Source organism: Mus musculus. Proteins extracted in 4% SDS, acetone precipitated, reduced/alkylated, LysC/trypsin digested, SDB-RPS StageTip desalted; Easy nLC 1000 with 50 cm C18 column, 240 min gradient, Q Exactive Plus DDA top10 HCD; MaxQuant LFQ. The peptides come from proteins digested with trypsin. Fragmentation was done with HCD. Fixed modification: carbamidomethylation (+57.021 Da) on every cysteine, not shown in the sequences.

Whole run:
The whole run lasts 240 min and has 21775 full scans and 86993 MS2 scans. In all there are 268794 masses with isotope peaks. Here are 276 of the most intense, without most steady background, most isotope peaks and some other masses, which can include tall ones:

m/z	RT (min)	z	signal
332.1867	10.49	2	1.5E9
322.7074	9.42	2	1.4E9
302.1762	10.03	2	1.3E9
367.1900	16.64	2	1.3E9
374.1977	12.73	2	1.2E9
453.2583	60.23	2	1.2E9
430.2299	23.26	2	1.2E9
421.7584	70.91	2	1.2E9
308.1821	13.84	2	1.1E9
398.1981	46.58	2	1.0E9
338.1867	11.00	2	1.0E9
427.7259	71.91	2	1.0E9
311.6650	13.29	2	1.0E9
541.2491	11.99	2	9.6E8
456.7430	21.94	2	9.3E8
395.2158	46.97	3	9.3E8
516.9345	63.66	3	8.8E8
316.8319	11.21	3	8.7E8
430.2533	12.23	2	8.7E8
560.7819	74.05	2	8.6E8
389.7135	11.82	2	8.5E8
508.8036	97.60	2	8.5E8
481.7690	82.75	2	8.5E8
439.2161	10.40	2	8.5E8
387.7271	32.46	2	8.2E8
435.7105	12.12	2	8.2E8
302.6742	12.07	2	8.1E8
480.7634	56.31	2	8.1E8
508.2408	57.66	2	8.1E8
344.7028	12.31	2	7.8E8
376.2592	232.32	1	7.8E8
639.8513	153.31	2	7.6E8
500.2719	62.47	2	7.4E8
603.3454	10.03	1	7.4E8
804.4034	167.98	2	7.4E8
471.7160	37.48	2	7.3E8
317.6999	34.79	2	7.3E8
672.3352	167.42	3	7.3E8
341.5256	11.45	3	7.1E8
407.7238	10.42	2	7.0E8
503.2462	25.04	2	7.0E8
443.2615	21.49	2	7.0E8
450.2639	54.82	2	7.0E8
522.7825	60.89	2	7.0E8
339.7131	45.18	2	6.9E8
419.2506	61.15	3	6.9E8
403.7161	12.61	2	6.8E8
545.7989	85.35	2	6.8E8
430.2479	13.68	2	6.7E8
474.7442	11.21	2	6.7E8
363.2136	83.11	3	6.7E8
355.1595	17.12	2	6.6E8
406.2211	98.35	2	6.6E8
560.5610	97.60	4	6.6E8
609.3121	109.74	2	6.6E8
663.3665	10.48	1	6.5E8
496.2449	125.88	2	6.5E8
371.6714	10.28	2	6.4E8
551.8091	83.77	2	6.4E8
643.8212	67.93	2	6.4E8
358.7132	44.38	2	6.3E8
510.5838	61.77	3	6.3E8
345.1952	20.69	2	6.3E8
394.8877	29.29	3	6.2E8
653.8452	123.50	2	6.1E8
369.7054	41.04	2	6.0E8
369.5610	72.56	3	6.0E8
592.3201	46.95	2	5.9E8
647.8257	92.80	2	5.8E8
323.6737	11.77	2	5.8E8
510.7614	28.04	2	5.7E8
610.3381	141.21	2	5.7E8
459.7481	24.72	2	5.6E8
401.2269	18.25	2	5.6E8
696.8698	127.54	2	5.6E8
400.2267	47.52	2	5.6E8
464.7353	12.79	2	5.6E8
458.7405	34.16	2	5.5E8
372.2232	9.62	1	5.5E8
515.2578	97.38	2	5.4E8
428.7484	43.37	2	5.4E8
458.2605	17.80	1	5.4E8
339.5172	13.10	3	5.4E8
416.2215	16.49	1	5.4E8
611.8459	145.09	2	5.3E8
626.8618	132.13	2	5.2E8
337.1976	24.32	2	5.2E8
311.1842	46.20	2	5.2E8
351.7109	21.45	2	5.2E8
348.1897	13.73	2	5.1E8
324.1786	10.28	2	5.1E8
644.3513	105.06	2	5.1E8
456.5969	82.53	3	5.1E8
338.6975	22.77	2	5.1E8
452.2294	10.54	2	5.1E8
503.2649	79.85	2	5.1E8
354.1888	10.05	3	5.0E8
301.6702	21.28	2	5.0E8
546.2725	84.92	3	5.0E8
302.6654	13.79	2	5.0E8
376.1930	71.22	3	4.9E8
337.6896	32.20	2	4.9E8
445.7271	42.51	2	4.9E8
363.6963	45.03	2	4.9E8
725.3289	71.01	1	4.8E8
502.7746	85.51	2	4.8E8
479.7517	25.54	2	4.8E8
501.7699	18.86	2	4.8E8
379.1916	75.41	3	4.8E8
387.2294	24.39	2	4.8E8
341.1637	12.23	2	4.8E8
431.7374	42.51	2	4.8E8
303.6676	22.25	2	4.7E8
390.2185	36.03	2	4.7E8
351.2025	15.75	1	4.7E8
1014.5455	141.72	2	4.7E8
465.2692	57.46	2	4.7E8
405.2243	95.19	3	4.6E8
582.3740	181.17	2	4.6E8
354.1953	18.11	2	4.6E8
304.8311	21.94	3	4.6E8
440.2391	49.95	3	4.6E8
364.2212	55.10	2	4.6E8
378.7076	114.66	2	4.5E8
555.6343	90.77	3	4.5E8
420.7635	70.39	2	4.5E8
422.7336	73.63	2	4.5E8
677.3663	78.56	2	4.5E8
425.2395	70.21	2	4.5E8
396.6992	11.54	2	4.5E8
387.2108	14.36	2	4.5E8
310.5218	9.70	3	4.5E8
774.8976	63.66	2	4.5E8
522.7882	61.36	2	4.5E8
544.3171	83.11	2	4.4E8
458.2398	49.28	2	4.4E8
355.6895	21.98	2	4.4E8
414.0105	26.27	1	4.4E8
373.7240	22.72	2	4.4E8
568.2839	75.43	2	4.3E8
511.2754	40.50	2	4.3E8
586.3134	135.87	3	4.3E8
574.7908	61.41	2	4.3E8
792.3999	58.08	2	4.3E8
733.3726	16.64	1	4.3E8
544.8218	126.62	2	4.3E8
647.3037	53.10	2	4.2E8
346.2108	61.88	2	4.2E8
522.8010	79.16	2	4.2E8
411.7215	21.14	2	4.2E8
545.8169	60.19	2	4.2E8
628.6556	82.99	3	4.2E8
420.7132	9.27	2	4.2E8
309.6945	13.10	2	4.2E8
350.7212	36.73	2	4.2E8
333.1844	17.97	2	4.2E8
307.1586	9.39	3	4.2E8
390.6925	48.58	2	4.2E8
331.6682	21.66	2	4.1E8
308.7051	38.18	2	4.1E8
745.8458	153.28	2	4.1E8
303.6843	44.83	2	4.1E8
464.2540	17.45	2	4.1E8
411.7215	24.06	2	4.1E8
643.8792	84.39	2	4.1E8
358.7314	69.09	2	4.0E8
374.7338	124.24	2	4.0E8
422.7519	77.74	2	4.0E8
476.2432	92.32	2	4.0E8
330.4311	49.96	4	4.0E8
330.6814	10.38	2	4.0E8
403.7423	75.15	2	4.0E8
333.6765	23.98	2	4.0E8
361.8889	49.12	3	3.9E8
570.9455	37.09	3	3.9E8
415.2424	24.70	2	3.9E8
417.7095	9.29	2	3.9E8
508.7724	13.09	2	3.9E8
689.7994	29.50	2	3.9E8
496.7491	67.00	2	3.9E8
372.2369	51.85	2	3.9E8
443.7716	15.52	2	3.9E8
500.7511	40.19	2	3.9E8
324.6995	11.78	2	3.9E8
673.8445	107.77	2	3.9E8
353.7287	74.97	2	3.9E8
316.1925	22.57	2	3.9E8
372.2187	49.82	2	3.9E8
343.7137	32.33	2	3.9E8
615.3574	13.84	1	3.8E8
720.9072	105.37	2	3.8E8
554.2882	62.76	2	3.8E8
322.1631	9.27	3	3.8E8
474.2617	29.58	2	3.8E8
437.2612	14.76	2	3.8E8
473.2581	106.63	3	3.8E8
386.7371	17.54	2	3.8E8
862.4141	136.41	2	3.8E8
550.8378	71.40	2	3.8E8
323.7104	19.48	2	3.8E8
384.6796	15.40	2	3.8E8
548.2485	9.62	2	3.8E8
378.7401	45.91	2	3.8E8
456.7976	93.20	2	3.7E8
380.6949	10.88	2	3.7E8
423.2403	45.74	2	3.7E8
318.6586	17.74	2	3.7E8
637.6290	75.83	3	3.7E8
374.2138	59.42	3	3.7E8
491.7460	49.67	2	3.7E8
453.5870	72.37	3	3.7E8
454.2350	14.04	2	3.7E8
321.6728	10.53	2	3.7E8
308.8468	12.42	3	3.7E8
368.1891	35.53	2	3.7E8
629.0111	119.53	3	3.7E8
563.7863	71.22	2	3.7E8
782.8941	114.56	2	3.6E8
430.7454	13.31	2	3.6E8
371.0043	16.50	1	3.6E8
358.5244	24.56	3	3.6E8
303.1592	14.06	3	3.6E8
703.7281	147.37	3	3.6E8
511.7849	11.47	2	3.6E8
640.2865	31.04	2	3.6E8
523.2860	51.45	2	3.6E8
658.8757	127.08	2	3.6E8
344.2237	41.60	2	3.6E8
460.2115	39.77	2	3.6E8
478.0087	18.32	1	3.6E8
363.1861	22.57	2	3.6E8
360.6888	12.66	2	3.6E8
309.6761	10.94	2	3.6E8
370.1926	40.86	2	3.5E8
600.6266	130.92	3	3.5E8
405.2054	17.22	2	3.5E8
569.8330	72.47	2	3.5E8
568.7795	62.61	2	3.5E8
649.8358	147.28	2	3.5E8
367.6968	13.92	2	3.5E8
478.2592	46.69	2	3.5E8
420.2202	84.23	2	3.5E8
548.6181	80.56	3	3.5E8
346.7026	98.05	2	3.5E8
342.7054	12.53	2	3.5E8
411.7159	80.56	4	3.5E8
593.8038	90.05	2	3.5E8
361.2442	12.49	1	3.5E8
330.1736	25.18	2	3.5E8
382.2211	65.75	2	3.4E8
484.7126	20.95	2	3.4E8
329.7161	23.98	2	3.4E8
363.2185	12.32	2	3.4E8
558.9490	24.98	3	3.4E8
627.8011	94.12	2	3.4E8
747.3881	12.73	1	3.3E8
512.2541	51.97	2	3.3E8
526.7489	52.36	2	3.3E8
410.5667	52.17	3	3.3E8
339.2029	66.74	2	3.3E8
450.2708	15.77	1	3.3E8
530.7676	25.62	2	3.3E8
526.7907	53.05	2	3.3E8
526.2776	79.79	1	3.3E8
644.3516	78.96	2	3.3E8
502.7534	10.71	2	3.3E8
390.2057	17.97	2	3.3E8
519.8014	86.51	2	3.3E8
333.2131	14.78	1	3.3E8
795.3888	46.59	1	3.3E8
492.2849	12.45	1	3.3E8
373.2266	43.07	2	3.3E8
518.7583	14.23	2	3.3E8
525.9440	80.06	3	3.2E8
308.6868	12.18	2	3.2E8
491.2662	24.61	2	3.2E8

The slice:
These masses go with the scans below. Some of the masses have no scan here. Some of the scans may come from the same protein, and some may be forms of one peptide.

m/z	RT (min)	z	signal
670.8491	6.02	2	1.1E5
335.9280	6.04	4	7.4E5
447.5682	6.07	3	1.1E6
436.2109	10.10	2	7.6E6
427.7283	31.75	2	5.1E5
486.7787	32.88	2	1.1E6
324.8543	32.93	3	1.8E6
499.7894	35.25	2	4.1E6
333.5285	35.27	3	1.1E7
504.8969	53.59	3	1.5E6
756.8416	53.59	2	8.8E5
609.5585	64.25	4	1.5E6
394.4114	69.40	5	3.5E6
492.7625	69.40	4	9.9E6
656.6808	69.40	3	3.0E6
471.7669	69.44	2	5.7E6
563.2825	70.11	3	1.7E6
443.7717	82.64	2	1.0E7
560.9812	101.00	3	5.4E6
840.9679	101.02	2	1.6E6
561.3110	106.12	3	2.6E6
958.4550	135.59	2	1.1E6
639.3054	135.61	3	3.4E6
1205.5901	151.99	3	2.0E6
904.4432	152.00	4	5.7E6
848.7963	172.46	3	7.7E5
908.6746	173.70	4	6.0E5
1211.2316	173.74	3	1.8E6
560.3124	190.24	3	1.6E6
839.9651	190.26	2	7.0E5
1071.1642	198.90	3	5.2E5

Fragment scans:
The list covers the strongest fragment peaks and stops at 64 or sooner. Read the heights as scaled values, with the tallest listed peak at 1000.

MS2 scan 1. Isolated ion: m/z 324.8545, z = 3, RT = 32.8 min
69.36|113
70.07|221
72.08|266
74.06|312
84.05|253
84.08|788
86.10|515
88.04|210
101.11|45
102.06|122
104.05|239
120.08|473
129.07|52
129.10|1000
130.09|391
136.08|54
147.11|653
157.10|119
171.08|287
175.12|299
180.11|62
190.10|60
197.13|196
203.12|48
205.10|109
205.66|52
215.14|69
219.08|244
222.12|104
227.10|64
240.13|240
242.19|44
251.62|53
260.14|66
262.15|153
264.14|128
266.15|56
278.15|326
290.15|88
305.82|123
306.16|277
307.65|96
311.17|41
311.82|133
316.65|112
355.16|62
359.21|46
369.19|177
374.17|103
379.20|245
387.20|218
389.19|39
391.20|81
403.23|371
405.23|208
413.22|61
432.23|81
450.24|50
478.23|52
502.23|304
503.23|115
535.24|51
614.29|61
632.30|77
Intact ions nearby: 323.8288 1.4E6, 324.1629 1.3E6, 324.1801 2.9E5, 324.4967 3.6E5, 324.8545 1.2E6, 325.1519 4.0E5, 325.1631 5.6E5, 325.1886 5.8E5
Candidates:
  LKVPGSESR (0.99)
Source protein: Transport and Golgi organization protein 1 homolog (Mia3, Q8BI84)
Identified fragments:
70.07  P immonium
72.08  V immonium
84.05  E-H2O immonium
84.08  K-NH3 immonium
86.10  L/I immonium
101.11  K immonium
102.06  E immonium
175.12  y1
242.19  b2
262.15  y2
307.65  y6-H2O++
316.65  y6++
374.17  y3-NH3
391.20  y3
478.23  y4
535.24  y5
614.29  y6-H2O
632.30  y6

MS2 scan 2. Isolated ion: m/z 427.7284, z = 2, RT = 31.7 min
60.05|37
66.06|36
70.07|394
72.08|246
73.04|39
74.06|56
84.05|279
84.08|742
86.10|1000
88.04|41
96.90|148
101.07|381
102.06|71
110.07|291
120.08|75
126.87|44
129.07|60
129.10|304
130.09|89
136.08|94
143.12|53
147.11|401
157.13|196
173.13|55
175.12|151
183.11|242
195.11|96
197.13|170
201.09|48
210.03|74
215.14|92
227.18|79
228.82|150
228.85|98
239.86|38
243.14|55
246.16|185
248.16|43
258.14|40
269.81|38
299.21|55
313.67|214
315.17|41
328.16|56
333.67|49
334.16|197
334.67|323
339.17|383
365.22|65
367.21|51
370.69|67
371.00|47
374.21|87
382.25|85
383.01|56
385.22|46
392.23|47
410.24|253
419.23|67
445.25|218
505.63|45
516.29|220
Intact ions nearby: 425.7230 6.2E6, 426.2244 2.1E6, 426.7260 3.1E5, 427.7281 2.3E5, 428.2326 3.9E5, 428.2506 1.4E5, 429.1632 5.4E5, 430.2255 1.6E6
Candidates: unknown

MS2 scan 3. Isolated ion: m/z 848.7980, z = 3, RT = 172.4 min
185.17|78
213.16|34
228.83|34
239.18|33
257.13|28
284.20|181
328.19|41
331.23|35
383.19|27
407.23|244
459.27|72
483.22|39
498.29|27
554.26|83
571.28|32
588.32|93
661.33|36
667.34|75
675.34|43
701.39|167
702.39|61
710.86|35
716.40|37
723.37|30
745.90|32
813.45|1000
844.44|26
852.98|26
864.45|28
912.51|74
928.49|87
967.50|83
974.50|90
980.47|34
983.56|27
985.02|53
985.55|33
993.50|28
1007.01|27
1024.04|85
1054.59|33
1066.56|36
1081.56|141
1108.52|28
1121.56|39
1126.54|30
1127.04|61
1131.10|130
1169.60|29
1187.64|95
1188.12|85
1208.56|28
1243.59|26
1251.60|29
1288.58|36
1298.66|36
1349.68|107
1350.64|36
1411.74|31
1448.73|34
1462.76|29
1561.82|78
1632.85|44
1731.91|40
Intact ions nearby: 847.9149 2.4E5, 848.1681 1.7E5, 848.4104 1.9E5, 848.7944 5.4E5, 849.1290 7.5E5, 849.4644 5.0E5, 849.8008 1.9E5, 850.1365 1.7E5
Candidates:
  AVLVDLNGTLHIEDAAVPGAQEALK (0.99)
Source protein: Haloacid dehalogenase-like hydrolase domain-containing protein 2 (Hdhd2, Q3UGR5)
Identified fragments:
185.17  int(VL-CO)
213.16  int(VL)
257.13  int(GAQ)
284.20  b3
328.19  int(LVD)
331.23  y3
407.23  y8++
483.22  int(PGAQE)
498.29  b5
554.26  int(PGAQEA)
716.40  y7
745.90  b14++
813.45  y8
912.51  y9
967.50  y19++
983.56  y10
1024.04  y20++
1054.59  y11
1081.56  y21++
1131.10  y22++
1169.60  y12
1187.64  y23++
1298.66  y13
1411.74  y14
1561.82  b15
1632.85  b16
1731.91  b17

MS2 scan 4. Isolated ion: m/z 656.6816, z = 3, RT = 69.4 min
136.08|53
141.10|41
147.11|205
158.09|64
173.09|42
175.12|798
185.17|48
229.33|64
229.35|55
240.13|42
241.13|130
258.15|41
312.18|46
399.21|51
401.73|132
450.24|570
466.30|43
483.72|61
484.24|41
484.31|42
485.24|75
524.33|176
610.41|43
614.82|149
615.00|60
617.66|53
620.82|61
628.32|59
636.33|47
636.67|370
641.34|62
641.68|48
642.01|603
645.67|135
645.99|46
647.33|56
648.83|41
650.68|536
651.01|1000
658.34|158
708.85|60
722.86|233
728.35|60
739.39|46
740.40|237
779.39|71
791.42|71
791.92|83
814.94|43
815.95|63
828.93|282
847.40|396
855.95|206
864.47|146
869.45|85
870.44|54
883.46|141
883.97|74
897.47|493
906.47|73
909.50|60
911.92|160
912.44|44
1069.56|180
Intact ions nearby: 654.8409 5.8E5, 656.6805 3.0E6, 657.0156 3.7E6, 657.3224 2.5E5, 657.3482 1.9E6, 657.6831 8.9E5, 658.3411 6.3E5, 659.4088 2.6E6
Candidates:
  TREIQRDSLESELVHR (0.99)
Source protein: Transport and Golgi organization protein 1 homolog (Mia3, Q8BI84)
Identified fragments:
158.09  y1-NH3
175.12  y1
241.13  b2-NH3
312.18  y2
450.24  b7++
485.24  b8-NH3++
524.33  y4
614.82  b10++
650.68  p-H2O+++
651.01  p-NH3+++
658.34  b11++
722.86  b12++
740.40  y6
779.39  b13++
791.42  y13++
828.93  b14++
855.95  y14++
869.45  y7
897.47  b15++
1069.56  y9

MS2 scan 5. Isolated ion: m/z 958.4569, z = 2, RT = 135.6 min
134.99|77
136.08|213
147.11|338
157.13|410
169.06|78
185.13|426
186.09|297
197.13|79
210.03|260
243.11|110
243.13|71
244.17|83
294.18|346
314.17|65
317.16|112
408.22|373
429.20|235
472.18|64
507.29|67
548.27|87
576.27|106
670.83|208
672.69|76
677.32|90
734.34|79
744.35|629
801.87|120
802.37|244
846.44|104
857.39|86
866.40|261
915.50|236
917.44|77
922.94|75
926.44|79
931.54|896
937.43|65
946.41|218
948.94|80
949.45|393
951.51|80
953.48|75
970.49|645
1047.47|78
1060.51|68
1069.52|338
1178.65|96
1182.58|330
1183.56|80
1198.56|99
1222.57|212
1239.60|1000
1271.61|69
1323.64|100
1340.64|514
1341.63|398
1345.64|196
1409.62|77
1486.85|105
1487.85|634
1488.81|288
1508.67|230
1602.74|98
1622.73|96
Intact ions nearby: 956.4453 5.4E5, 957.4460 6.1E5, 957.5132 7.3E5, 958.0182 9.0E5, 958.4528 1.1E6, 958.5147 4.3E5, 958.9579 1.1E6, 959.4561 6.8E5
Candidates:
  ALEDFTGPDCRFVNFK (0.99)
Source protein: Transport and Golgi organization protein 1 homolog (Mia3, Q8BI84)
Identified fragments:
147.11  y1
157.13  a2
185.13  b2
243.13  int(LE)
294.18  y2
314.17  b3
408.22  y3
429.20  b4
507.29  y4
548.27  a5
576.27  b5
670.83  y11++
677.32  b6
734.34  b7
744.35  y12++
801.87  y13++
857.39  y14-H2O++
866.40  y14++
922.94  y15++
946.41  b9
949.45  p-H2O++
953.48  y7-NH3
970.49  y7
1182.58  y9
1222.57  y10-NH3
1239.60  y10
1340.64  y11
1409.62  b12
1508.67  b13
1602.74  y13
1622.73  b14

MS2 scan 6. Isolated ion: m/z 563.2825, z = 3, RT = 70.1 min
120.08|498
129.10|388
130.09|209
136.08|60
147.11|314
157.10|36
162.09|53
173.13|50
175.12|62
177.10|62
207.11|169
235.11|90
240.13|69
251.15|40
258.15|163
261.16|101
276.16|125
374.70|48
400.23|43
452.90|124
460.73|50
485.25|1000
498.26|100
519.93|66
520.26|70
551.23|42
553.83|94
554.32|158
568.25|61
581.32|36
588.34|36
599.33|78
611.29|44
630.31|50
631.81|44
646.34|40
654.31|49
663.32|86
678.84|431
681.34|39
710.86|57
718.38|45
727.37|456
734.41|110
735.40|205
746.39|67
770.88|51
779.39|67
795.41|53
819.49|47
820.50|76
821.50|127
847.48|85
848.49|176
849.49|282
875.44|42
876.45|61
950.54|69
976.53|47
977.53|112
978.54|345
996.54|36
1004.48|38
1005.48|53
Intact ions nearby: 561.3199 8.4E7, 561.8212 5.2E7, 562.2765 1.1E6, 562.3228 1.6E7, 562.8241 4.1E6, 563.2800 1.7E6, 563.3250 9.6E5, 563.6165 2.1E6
Candidates:
  FSPPEETGPSRELGGK (0.90)
Source protein: Transport and Golgi organization protein 1 homolog (Mia3, Q8BI84)
Identified fragments:
120.08  F immonium
129.10  y1-H2O
130.09  y1-NH3
147.11  y1
207.11  a2
235.11  b2
261.16  y3
452.90  y13+++
485.25  y14+++
630.31  y12++
678.84  y13++
727.37  y14++
770.88  y15++

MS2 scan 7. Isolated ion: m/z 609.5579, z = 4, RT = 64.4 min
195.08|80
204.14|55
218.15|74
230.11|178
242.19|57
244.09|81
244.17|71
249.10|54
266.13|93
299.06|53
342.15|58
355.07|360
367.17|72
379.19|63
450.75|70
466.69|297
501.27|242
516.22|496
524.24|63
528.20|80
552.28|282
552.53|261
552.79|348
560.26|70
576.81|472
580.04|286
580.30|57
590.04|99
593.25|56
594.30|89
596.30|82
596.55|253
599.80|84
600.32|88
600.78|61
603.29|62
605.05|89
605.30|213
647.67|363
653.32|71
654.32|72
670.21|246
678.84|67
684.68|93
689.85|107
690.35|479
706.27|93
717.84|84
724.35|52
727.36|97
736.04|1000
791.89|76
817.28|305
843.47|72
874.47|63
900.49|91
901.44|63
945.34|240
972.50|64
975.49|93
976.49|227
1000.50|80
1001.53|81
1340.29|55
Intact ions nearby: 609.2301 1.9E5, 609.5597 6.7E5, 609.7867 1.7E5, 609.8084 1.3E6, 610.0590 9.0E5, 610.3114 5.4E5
Candidates:
  TQHQPRFSPPEETGPSRELGGK (0.90)
Source protein: Transport and Golgi organization protein 1 homolog (Mia3, Q8BI84)
Identified fragments:
204.14  y2
230.11  b2
367.17  b3
450.75  y9++
501.27  y10++
552.28  y20++++
552.53  y20++++ isotope
552.79  y20++++ 2nd isotope
580.30  b10-NH3++
605.05  p-H2O++++
605.30  p-NH3++++
647.67  y18+++
653.32  b11++
678.84  y13++
690.35  y19+++
717.84  b12++
727.36  y14++
736.04  y20+++
843.47  y8
900.49  y9
1001.53  y10

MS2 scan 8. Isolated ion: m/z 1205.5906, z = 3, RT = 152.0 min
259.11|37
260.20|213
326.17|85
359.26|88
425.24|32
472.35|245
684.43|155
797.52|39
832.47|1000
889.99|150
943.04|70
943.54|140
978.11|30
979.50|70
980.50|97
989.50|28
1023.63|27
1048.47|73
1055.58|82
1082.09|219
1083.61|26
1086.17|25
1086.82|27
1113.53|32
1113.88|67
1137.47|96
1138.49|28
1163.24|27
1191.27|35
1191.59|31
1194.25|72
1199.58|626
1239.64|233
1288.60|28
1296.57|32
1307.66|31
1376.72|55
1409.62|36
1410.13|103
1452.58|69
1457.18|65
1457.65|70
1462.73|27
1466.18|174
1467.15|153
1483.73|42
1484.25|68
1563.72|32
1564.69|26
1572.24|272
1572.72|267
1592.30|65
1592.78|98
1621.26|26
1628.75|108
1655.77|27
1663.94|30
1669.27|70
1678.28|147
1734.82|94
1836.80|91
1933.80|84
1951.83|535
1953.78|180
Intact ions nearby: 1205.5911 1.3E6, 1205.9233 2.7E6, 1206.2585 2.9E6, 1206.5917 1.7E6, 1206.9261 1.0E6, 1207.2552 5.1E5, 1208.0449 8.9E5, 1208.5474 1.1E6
Candidates:
  EFGVSESQGTDAEDLRDDPSRQATPEIPDIVLK (0.90)
Source protein: Transport and Golgi organization protein 1 homolog (Mia3, Q8BI84)
Identified fragments:
259.11  b2-H2O
260.20  y2
326.17  int(IPD)
359.26  y3
425.24  int(PDIV)
472.35  y4
684.43  y6
797.52  y7
832.47  y15++
889.99  y16++
1023.63  y9
1082.09  y19++
1137.47  b11
1199.58  p-H2O+++
1239.64  y22++
1296.57  b24++
1409.62  b26++
1452.58  b14
1457.18  b27-H2O++
1457.65  b27-NH3++
1466.18  b27++
1483.73  y27++
1563.72  b29-NH3++
1628.75  b30++
1663.94  y15
1669.27  b31-H2O++
1678.28  b31++
1734.82  b32++
1836.80  b17
1933.80  b18-H2O
1951.83  b18

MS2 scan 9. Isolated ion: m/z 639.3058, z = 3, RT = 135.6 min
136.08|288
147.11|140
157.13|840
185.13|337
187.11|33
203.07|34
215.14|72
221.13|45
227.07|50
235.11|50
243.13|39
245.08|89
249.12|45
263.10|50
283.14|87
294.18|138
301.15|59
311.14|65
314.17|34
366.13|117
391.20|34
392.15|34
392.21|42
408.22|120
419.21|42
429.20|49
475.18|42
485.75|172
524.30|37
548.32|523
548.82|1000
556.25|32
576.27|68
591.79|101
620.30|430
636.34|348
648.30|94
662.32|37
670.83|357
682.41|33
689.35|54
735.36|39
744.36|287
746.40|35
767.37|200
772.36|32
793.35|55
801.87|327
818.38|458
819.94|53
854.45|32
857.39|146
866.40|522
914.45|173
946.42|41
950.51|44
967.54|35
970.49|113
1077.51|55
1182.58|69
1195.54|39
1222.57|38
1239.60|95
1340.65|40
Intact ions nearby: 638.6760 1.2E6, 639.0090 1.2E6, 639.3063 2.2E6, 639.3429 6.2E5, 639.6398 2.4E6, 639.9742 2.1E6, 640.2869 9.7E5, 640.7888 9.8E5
Same neutral mass as scan 5, at another charge and at about the same time. Recurring here: that scan's y7, y9, y10, y11, y11++, y12++, y13++ and y14++.
Candidates:
  ALEDFTGPDCRFVNFK (0.99)
Source protein: Transport and Golgi organization protein 1 homolog (Mia3, Q8BI84)
Identified fragments:
147.11  y1
157.13  a2
185.13  b2
215.14  int(LE-CO)
221.13  int(FT-CO)
227.07  int(ED-H2O)
235.11  int(DF-CO)
243.13  int(LE)
245.08  int(ED)
249.12  int(FT)
263.10  int(DF)
294.18  y2
314.17  b3
391.20  y3-NH3
392.15  int(EDF)
408.22  y3
429.20  b4
485.75  y7++
576.27  b5
591.79  y9++
620.30  y10++
670.83  y11++
735.36  y12-H2O++
744.36  y12++
801.87  y13++
857.39  y14-H2O++
866.40  y14++
946.42  b9
970.49  y7
1182.58  y9
1222.57  y10-NH3
1239.60  y10
1340.65  y11
Likely interfering peptide: SDYFMPFSTGK/2 at m/z 640.29, with b2 203.07, b3 366.13, y4 392.21, y6 636.34, y7 767.37, y8 914.45, y9 1077.51

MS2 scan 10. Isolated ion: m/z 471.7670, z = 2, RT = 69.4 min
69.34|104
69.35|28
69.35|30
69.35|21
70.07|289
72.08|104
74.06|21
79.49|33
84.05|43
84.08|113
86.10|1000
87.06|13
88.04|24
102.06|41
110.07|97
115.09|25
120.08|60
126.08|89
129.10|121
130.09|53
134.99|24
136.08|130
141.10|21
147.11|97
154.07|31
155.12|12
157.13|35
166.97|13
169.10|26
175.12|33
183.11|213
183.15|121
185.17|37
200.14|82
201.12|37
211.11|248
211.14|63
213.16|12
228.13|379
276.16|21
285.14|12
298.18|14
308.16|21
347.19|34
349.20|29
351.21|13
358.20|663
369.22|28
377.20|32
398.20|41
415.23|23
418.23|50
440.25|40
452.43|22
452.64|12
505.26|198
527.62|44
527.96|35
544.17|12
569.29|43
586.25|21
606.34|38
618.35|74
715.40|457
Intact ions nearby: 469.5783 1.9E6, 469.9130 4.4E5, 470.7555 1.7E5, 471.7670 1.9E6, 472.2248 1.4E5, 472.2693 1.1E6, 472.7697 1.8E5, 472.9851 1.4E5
Candidates:
  LNPLSAAEK (0.99)
Source protein: Transport and Golgi organization protein 1 homolog (Mia3, Q8BI84)
Identified fragments:
70.07  P immonium
84.05  E-H2O immonium
84.08  K-NH3 immonium
86.10  L/I immonium
87.06  N immonium
102.06  E immonium
129.10  y1-H2O
130.09  y1-NH3
147.11  y1
183.11  int(LS-H2O)
183.15  int(PL-CO)
200.14  a2
201.12  int(LS)
211.11  b2-NH3
211.14  int(PL)
228.13  b2
276.16  y2
298.18  int(PLS)
308.16  b3-NH3
347.19  y3
349.20  y7-H2O++
358.20  y7++
369.22  int(PLSA)
415.23  y8++
418.23  y4
440.25  int(PLSAA)
505.26  y5
569.29  int(PLSAAE)
618.35  y6
715.40  y7

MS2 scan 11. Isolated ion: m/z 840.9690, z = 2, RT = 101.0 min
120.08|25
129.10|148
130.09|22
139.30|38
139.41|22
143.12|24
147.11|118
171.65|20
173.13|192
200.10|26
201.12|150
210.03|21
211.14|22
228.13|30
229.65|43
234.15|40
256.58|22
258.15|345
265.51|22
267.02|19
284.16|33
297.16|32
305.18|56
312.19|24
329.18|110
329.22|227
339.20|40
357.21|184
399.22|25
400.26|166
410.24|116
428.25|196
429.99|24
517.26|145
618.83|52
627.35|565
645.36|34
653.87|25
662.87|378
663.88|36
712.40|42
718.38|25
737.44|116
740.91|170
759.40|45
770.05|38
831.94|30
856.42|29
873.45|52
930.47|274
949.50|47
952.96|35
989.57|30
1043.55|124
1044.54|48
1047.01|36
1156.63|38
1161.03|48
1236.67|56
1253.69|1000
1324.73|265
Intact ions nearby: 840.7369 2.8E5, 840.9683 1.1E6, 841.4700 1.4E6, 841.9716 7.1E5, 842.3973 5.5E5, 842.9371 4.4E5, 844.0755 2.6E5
Candidates:
  SLGVAPLLGNNKPDASK (0.99)
Source protein: Transport and Golgi organization protein 1 homolog (Mia3, Q8BI84)
Identified fragments:
129.10  y1-H2O
130.09  y1-NH3
147.11  y1
173.13  a2
201.12  b2
211.14  int(PL)
228.13  int(GVA)
234.15  y2
258.15  b3
305.18  y3
329.22  a4
339.20  b4-H2O
357.21  b4
400.26  a5
410.24  b5-H2O
428.25  b5
517.26  y5
618.83  y12-NH3++
627.35  y12++
645.36  y6
662.87  y13++
712.40  y14++
740.91  y15++
759.40  y7
856.42  y8-NH3
873.45  y8
930.47  y9
1043.55  y10
1156.63  y11
1236.67  y12-NH3
1253.69  y12
1324.73  y13

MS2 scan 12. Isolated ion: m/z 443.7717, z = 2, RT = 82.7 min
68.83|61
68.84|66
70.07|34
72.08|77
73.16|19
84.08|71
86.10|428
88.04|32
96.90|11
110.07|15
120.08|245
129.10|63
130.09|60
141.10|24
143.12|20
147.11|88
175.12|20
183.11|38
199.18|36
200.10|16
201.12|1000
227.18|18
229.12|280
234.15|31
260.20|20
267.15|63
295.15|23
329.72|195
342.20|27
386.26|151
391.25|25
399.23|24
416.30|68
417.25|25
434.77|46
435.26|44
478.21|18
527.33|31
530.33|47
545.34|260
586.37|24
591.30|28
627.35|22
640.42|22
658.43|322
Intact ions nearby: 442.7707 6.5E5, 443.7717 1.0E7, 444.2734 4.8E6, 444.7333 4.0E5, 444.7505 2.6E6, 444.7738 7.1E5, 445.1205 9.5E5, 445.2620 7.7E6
Candidates:
  DLLERLK (0.90)
Source protein: Haloacid dehalogenase-like hydrolase domain-containing protein 2 (Hdhd2, Q3UGR5) (or a close relative)
Identified fragments:
84.08  K-NH3 immonium
86.10  L/I immonium
88.04  a1
129.10  y1-H2O
130.09  y1-NH3
147.11  y1
199.18  int(LL-CO)
201.12  a2
227.18  int(LL)
229.12  b2
260.20  y2
329.72  y5++
342.20  b3
386.26  y6++
399.23  int(LER)
416.30  y3
434.77  p-H2O++
435.26  p-NH3++
527.33  y4-H2O
545.34  y4
627.35  b5
640.42  y5-H2O
658.43  y5

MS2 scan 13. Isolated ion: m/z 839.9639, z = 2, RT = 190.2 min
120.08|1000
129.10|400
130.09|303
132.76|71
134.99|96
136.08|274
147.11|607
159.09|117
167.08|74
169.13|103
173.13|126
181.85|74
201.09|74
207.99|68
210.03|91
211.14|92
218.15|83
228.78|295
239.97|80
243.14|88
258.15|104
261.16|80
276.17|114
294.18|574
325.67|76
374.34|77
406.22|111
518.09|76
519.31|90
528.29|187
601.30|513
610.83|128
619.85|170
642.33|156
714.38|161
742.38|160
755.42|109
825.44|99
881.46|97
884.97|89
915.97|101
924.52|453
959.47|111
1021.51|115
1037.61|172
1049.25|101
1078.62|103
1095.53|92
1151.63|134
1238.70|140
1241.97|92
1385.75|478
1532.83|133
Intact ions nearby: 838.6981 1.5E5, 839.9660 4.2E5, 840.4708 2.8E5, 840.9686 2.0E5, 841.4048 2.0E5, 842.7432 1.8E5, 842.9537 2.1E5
Candidates:
  SIREDLPIINSFFK (0.99)
Source protein: Transport and Golgi organization protein 1 homolog (Mia3, Q8BI84)
Identified fragments:
120.08  F immonium
129.10  y1-H2O
130.09  y1-NH3
147.11  y1
173.13  a2
211.14  int(LP)
276.17  y2-H2O
294.18  y2
406.22  b7++
519.31  b9++
528.29  y4
601.30  b5
610.83  b11-H2O++
619.85  b11++
642.33  y5
714.38  b6
755.42  y6
924.52  b8
1037.61  b9
1078.62  y9
1151.63  b10
1385.75  b12
1532.83  b13

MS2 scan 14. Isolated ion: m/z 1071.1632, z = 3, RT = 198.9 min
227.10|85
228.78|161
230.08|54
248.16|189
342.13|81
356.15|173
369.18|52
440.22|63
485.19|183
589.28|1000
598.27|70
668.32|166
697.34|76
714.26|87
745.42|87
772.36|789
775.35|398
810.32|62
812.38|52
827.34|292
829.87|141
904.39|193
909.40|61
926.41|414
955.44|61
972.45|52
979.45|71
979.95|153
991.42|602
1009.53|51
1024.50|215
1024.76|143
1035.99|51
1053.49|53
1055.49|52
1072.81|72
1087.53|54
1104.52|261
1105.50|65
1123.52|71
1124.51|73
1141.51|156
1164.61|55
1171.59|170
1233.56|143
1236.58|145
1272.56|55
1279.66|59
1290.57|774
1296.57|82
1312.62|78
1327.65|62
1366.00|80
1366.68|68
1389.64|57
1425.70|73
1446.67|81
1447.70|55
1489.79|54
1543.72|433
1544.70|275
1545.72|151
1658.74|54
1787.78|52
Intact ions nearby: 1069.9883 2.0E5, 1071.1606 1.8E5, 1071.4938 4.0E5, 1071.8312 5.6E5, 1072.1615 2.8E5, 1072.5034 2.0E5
Candidates:
  DNPEEELVNTLGLEDPGVGEISEGEPEDTK (0.99)
Source protein: Transport and Golgi organization protein 1 homolog (Mia3, Q8BI84)
Identified fragments:
227.10  int(PE)
230.08  b2
248.16  y2
342.13  int(EDP)
356.15  int(PEE)
369.18  int(DPGV)
440.22  int(PGVGE)
485.19  int(PEEE)
589.28  y5
598.27  int(PEEEL)
697.34  int(PEEELV)
714.26  b6
772.36  y15++
775.35  y7
810.32  b7-NH3
827.34  b7
829.87  y16++
904.39  y8
909.40  b8-NH3
926.41  b8
979.45  y19++
979.95  y19++ isotope
991.42  y9
1035.99  y20++
1104.52  y10
1141.51  b10
1233.56  y11
1236.58  b11-H2O
1272.56  y12-H2O
1290.57  y12
1389.64  y13
1446.67  y14
1543.72  y15
1658.74  y16
1787.78  y17

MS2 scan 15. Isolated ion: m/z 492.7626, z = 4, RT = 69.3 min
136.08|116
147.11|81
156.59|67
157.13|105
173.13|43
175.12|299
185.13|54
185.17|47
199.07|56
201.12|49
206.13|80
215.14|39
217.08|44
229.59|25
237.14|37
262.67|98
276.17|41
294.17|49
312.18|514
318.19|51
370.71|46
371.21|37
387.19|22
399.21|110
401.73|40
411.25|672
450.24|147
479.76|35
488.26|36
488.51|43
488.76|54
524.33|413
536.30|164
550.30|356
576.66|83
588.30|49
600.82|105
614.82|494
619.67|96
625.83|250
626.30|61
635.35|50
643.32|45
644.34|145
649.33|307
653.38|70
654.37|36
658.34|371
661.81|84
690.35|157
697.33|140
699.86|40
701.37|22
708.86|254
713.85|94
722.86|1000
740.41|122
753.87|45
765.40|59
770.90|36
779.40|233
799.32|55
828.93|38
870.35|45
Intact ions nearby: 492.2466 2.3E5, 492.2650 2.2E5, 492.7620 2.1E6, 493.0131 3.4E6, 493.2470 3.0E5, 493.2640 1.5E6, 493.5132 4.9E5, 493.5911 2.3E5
The same neutral mass as scan 4, at another charge and at about the same time. The peaks in common include that scan's b11++, b12++, b13++, b14++, y1, y2, y4 and y6.
Candidates:
  TREIQRDSLESELVHR (0.99)
Source protein: Transport and Golgi organization protein 1 homolog (Mia3, Q8BI84)
Identified fragments:
156.59  y2++
173.13  int(SL-CO)
175.12  y1
199.07  int(ES-H2O)
201.12  int(SL)
206.13  y3++
217.08  int(ES)
237.14  int(VH)
262.67  y4++
294.17  y2-H2O
312.18  y2
318.19  y5-H2O++
370.71  y6++
411.25  y3
450.24  b7++
488.26  p-H2O++++
488.51  p-NH3++++
488.76  p-NH3++++ isotope
524.33  y4
550.30  b9++
614.82  b10++
649.33  b11-H2O++
658.34  b11++
713.85  b12-H2O++
722.86  b12++
740.41  y6
779.40  b13++
828.93  b14++

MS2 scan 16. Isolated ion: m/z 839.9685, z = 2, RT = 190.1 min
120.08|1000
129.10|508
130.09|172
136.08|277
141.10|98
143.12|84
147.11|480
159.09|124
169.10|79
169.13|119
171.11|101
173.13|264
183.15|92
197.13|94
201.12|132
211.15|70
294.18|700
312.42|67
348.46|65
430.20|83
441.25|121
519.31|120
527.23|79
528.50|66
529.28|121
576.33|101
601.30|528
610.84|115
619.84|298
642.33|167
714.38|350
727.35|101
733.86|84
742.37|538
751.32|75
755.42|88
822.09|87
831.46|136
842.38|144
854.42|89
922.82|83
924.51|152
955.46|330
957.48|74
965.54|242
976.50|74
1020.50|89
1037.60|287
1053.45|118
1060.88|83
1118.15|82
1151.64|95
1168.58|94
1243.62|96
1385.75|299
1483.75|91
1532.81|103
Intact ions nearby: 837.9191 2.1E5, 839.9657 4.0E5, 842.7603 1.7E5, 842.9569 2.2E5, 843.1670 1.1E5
Same precursor as scan 13 and at about the same time. Shared peaks include scan 13's b10, b11++, b12, b13, y1, y2, y5 and y6.
Candidates:
  SIREDLPIINSFFK (0.90)
Source protein: Transport and Golgi organization protein 1 homolog (Mia3, Q8BI84)
Identified fragments:
120.08  F immonium
129.10  y1-H2O
130.09  y1-NH3
147.11  y1
173.13  a2
183.15  int(LP-CO)
201.12  b2
211.15  int(LP)
294.18  y2
441.25  y3
519.31  b9++
576.33  b10++
601.30  b5
610.84  b11-H2O++
619.84  b11++
642.33  y5
714.38  b6
755.42  y6
831.46  p-NH3++
924.51  b8
965.54  y8
1037.60  b9
1151.64  b10
1385.75  b12
1532.81  b13

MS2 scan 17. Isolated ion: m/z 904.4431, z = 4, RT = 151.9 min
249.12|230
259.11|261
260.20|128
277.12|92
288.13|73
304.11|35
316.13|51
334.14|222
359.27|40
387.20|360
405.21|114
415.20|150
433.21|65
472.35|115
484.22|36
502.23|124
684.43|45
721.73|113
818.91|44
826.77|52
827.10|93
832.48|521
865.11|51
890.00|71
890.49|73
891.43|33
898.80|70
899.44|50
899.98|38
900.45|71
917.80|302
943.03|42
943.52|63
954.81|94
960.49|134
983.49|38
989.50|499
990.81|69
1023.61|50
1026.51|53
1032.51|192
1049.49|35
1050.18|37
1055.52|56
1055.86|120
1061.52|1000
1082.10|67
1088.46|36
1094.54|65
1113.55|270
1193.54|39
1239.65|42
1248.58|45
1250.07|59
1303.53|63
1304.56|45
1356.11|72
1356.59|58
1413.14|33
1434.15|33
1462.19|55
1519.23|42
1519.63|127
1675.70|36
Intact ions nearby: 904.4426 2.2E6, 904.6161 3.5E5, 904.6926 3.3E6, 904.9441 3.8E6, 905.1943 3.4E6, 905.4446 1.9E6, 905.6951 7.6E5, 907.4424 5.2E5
Same neutral mass as scan 8, at another charge and at about the same time. Recurring here: scan 8's y3, y4, y6, y9, y15++, y16++, y19++ and y22++.
Candidates:
  EFGVSESQGTDAEDLRDDPSRQATPEIPDIVLK (0.99)
Source protein: Transport and Golgi organization protein 1 homolog (Mia3, Q8BI84)
Identified fragments:
249.12  a2
259.11  b2-H2O
260.20  y2
277.12  b2
304.11  int(SES)
316.13  b3-H2O
334.14  b3
359.27  y3
405.21  a4
415.20  b4-H2O
433.21  b4
472.35  y4
484.22  int(RDDP)
502.23  b5-H2O
684.43  y6
721.73  y19+++
826.77  y22+++
827.10  y22+++ isotope
832.48  y15++
865.11  y23+++
890.00  y16++
898.80  y24+++
917.80  y25+++
960.49  y26+++
989.50  y27+++
1023.61  y9
1032.51  y28+++
1061.52  y29+++
1082.10  y19++
1094.54  y30+++
1113.55  y31+++
1239.65  y22++

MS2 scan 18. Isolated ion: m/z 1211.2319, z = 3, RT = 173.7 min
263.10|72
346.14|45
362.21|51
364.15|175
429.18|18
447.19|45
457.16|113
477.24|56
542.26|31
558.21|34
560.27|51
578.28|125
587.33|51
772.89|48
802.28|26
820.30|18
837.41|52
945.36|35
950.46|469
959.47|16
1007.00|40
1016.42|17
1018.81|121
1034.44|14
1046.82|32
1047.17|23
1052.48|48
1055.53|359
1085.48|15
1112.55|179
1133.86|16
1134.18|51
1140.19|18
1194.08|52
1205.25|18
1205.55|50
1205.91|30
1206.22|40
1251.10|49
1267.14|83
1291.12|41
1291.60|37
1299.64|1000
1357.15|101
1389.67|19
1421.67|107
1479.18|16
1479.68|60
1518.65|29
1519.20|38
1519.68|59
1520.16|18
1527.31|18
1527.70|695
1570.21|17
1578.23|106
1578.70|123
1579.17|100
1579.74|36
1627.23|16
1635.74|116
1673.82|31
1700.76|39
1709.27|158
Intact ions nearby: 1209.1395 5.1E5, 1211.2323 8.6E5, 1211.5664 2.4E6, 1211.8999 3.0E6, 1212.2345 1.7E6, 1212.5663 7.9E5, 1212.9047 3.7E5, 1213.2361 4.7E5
Candidates:
  TIFDTPDEDPNYNPLPEERPGGFAWGEGQRLGG (0.99)
Source protein: Derlin-2 (Derl2, Q8BNI4)
Identified fragments:
263.10  int(FD)
346.14  int(FDT-H2O)
362.21  b3
364.15  int(FDT)
457.16  int(PDED)
477.24  b4
560.27  b5-H2O
578.28  b5
587.33  y6
772.89  y15++
837.41  y16++
950.46  y18++
959.47  y9
1007.00  y19++
1016.42  b9-H2O
1034.44  b9
1055.53  y20++
1112.55  y21++
1194.08  y22++
1205.55  p-NH3+++
1251.10  y23++
1291.12  y24-NH3++
1299.64  y24++
1357.15  y25++
1421.67  y26++
1479.18  y27++
1519.20  y28-NH3++
1527.70  y28++
1578.23  y29++
1627.23  y30-NH3++
1635.74  y30++
1673.82  y16
1700.76  y31-NH3++
1709.27  y31++

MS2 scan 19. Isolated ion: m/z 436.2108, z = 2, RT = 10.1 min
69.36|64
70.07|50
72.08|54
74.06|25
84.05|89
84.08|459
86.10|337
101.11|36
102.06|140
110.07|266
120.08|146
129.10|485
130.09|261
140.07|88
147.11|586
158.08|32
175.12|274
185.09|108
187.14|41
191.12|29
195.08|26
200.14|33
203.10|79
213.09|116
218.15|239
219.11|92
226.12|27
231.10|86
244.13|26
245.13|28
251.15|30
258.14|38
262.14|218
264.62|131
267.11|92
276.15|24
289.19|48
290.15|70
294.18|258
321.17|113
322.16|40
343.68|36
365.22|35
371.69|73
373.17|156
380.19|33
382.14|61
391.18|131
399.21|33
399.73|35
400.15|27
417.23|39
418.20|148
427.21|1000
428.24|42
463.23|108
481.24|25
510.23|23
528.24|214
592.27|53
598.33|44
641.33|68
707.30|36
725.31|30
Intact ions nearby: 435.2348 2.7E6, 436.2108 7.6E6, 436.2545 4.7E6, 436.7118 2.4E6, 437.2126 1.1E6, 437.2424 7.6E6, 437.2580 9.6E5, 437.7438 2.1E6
Candidates:
  ETLHEDK (0.99)
Source protein: Transport and Golgi organization protein 1 homolog (Mia3, Q8BI84)
Identified fragments:
74.06  T immonium
84.05  E-H2O immonium
84.08  K-NH3 immonium
86.10  L/I immonium
101.11  K immonium
102.06  a1
110.07  H immonium
129.10  y1-H2O
130.09  y1-NH3
147.11  y1
203.10  a2
213.09  b2-H2O
231.10  b2
244.13  y2-H2O
251.15  int(LH)
262.14  y2
264.62  y4++
267.11  int(HE)
321.17  y5++
371.69  y6++
373.17  y3-H2O
380.19  int(LHE)
382.14  int(HED)
391.18  y3
427.21  p-H2O++
463.23  b4-H2O
481.24  b4
510.23  y4-H2O
528.24  y4
592.27  b5-H2O
641.33  y5
707.30  b6-H2O
725.31  b6

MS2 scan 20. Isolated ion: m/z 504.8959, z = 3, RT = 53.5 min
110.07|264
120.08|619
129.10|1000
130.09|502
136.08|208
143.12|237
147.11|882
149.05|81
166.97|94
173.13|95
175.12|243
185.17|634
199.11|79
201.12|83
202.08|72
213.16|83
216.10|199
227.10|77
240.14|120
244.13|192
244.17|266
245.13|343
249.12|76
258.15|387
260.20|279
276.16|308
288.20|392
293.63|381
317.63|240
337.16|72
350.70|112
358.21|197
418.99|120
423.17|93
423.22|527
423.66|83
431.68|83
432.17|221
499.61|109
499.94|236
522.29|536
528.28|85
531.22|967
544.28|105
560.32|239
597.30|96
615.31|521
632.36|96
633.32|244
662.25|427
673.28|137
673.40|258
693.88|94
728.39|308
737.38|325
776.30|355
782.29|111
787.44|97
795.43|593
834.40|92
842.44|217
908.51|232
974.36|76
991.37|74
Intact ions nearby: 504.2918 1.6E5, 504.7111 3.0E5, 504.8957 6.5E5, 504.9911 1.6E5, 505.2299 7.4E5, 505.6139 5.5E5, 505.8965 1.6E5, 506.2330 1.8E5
Candidates:
  DGRSDMNSQVFEK (0.99)
Source protein: Transport and Golgi organization protein 1 homolog (Mia3, Q8BI84)
Identified fragments:
120.08  F immonium
129.10  y1-H2O
130.09  y1-NH3
147.11  y1
202.08  int(NS)
216.10  int(SQ)
258.15  y2-H2O
276.16  y2
423.17  b8-H2O++
423.22  y3
423.66  b8-NH3++
432.17  b8++
522.29  y4
531.22  b5
633.32  y5-NH3
662.25  b6
737.38  y6
776.30  b7
834.40  y7-NH3
974.36  b9-NH3
Likely interfering peptide: ERLESLNIQREK/3 at m/z 505.62, with b4 528.28, y4 560.32, b5 615.31, y5 673.40, y6 787.44, b7 842.44

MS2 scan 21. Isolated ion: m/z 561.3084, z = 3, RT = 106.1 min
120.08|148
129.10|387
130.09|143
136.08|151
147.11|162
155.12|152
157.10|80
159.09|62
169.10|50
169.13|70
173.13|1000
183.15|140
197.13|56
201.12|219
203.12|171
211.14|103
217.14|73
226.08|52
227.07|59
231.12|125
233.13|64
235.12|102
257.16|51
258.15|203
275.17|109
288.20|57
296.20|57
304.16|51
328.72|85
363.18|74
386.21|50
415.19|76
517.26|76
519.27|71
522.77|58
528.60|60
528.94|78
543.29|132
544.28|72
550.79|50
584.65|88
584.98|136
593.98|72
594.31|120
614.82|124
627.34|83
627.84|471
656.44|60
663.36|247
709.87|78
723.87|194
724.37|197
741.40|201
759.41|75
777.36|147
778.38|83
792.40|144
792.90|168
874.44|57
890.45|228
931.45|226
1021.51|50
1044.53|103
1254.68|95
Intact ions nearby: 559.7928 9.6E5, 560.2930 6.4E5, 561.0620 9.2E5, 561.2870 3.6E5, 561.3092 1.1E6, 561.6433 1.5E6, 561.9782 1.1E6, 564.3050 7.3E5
Relative to scan 11, the neutral mass is about 0.98 Da heavier. The peaks in common include that scan's b2, b3, y1, y5 and y7. Shifted by that mass, divided by the ion's charge: scan 11's y9 to 931.45, y10 to 1044.53, y12 to 1254.68, y12++ to 627.84, y13++ to 663.36.
Candidates:
  SLGVAPLLGN[Deamidated]NKPDASK (0.90)
  SLGVAPLLGNN[Deamidated]KPDASK (0.05)
Same sequence; the site is what is uncertain.
Source protein: Transport and Golgi organization protein 1 homolog (Mia3, Q8BI84)
Identified fragments (first sequence):
129.10  y1-H2O
130.09  y1-NH3
147.11  y1
157.10  int(GV)
169.10  int(AP)
173.13  a2
183.15  int(PL-CO)
201.12  b2
211.14  int(PL)
258.15  b3
415.19  int(GN[Deamidated]NK)
517.26  y5
522.77  y10++
627.84  y12++
663.36  y13++
741.40  y15++
759.41  y7
931.45  y9
1044.53  y10
1254.68  y12

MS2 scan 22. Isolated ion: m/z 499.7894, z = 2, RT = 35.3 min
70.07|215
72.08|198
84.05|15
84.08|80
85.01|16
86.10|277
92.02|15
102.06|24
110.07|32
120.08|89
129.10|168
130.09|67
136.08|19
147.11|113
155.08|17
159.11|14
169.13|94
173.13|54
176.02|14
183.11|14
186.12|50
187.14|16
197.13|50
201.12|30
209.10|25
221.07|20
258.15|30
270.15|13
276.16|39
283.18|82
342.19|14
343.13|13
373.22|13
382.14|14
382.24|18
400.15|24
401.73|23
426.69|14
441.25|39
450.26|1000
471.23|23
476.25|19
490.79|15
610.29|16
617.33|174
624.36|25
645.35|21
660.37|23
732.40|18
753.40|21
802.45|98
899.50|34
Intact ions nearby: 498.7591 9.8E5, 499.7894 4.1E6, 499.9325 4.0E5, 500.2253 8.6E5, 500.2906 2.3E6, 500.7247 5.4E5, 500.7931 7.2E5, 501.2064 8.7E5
Candidates:
  VPGKPMIEK (0.99)
Source protein: Transport and Golgi organization protein 1 homolog (Mia3, Q8BI84)
Identified fragments:
70.07  P immonium
72.08  V immonium
84.05  E-H2O immonium
84.08  K-NH3 immonium
86.10  L/I immonium
102.06  E immonium
129.10  y1-H2O
130.09  y1-NH3
147.11  y1
155.08  int(PG)
169.13  a2
183.11  b4-NH3++
186.12  int(GK)
197.13  b2
258.15  y2-H2O
276.16  y2
283.18  int(PGK)
342.19  int(PMI)
373.22  y6++
382.24  b4
401.73  y7++
441.25  y8-H2O++
450.26  y8++
471.23  int(PMIE)
490.79  p-H2O++
617.33  y5
624.36  int(PGKPMI)
802.45  y7
899.50  y8

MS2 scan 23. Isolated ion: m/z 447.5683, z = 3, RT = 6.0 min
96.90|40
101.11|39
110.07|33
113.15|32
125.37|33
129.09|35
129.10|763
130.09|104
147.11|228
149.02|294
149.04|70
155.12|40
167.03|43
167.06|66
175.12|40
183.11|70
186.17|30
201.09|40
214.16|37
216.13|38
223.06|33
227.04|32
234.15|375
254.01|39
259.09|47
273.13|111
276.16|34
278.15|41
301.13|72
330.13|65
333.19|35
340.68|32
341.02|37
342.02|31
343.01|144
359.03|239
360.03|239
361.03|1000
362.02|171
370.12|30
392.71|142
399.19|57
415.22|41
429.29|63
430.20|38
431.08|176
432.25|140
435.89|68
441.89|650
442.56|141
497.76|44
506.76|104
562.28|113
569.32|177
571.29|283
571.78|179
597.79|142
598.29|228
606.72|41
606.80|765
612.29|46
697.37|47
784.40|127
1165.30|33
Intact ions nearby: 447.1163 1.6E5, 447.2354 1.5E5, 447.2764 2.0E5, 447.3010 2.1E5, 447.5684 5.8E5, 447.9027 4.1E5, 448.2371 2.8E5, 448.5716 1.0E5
Candidates:
  KAEEVSQHREK (0.99)
Source protein: Transport and Golgi organization protein 1 homolog (Mia3, Q8BI84)
Identified fragments:
101.11  a1
110.07  H immonium
129.10  y1-H2O
130.09  y1-NH3
147.11  y1
183.11  b2-NH3
201.09  int(AE)
259.09  int(EE)
276.16  y2
330.13  int(AEE)
340.68  y5-NH3++
392.71  y6++
415.22  y3-NH3
432.25  y3
441.89  p-NH3+++
497.76  y8-H2O++
506.76  y8++
562.28  y9-H2O++
569.32  y4
571.29  y9++
597.79  b10++
598.29  y10-NH3++
606.80  y10++
697.37  y5
784.40  y6

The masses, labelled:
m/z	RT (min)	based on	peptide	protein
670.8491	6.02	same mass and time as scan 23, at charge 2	KAEEVSQHREK	Mia3
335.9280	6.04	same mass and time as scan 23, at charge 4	KAEEVSQHREK	Mia3
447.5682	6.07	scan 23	KAEEVSQHREK	Mia3
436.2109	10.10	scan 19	ETLHEDK	Mia3
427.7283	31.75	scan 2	unknown	-
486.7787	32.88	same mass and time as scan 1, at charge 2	LKVPGSESR	Mia3
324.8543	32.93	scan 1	LKVPGSESR	Mia3
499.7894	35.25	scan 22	VPGKPMIEK	Mia3
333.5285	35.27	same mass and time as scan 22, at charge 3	VPGKPMIEK	Mia3
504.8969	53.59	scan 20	DGRSDMNSQVFEK	Mia3
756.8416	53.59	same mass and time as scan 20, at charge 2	DGRSDMNSQVFEK	Mia3
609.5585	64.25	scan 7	TQHQPRFSPPEETGPSRELGGK	Mia3
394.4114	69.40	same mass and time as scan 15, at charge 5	TREIQRDSLESELVHR	Mia3
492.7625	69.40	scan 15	TREIQRDSLESELVHR	Mia3
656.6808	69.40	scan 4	TREIQRDSLESELVHR	Mia3
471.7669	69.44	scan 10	LNPLSAAEK	Mia3
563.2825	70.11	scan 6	FSPPEETGPSRELGGK	Mia3
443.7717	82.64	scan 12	DLLERLK	Hdhd2 (or a close relative)
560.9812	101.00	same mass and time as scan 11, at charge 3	SLGVAPLLGNNKPDASK	Mia3
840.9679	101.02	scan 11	SLGVAPLLGNNKPDASK	Mia3
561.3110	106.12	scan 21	SLGVAPLLGN[Deamidated]NKPDASK (site uncertain)	Mia3
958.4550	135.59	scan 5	ALEDFTGPDCRFVNFK	Mia3
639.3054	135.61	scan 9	ALEDFTGPDCRFVNFK	Mia3
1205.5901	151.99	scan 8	EFGVSESQGTDAEDLRDDPSRQATPEIPDIVLK	Mia3
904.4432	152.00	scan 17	EFGVSESQGTDAEDLRDDPSRQATPEIPDIVLK	Mia3
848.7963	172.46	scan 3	AVLVDLNGTLHIEDAAVPGAQEALK	Hdhd2
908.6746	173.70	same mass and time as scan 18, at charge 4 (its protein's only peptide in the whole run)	TIFDTPDEDPNYNPLPEERPGGFAWGEGQRLGG	Derl2 (rests on one peptide)
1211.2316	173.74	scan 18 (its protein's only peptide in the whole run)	TIFDTPDEDPNYNPLPEERPGGFAWGEGQRLGG	Derl2 (rests on one peptide)
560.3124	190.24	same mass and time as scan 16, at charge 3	SIREDLPIINSFFK	Mia3
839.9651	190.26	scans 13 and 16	SIREDLPIINSFFK	Mia3
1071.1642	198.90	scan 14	DNPEEELVNTLGLEDPGVGEISEGEPEDTK	Mia3

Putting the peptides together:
- Scans 1, 4, 5, 6, 7, 8, 9, 10, 11, 13, 14, 15, 16, 17, 19, 20, 21, 22 and 23: 14 peptides of Transport and Golgi organization protein 1 homolog (Mia3, Q8BI84). These scans cover residues 52-67, 156-166, 241-249, 344-352, 488-496, 523-545, 559-575, 603-624, 729-741 and 835-911 of its 1930 residues.
- Scans 3 and 12: 2 peptides of Haloacid dehalogenase-like hydrolase domain-containing protein 2 (Hdhd2, Q3UGR5). These scans cover residues 9-33 and 55-61 of its 259 residues. 1 of the peptides could also come from a close relative.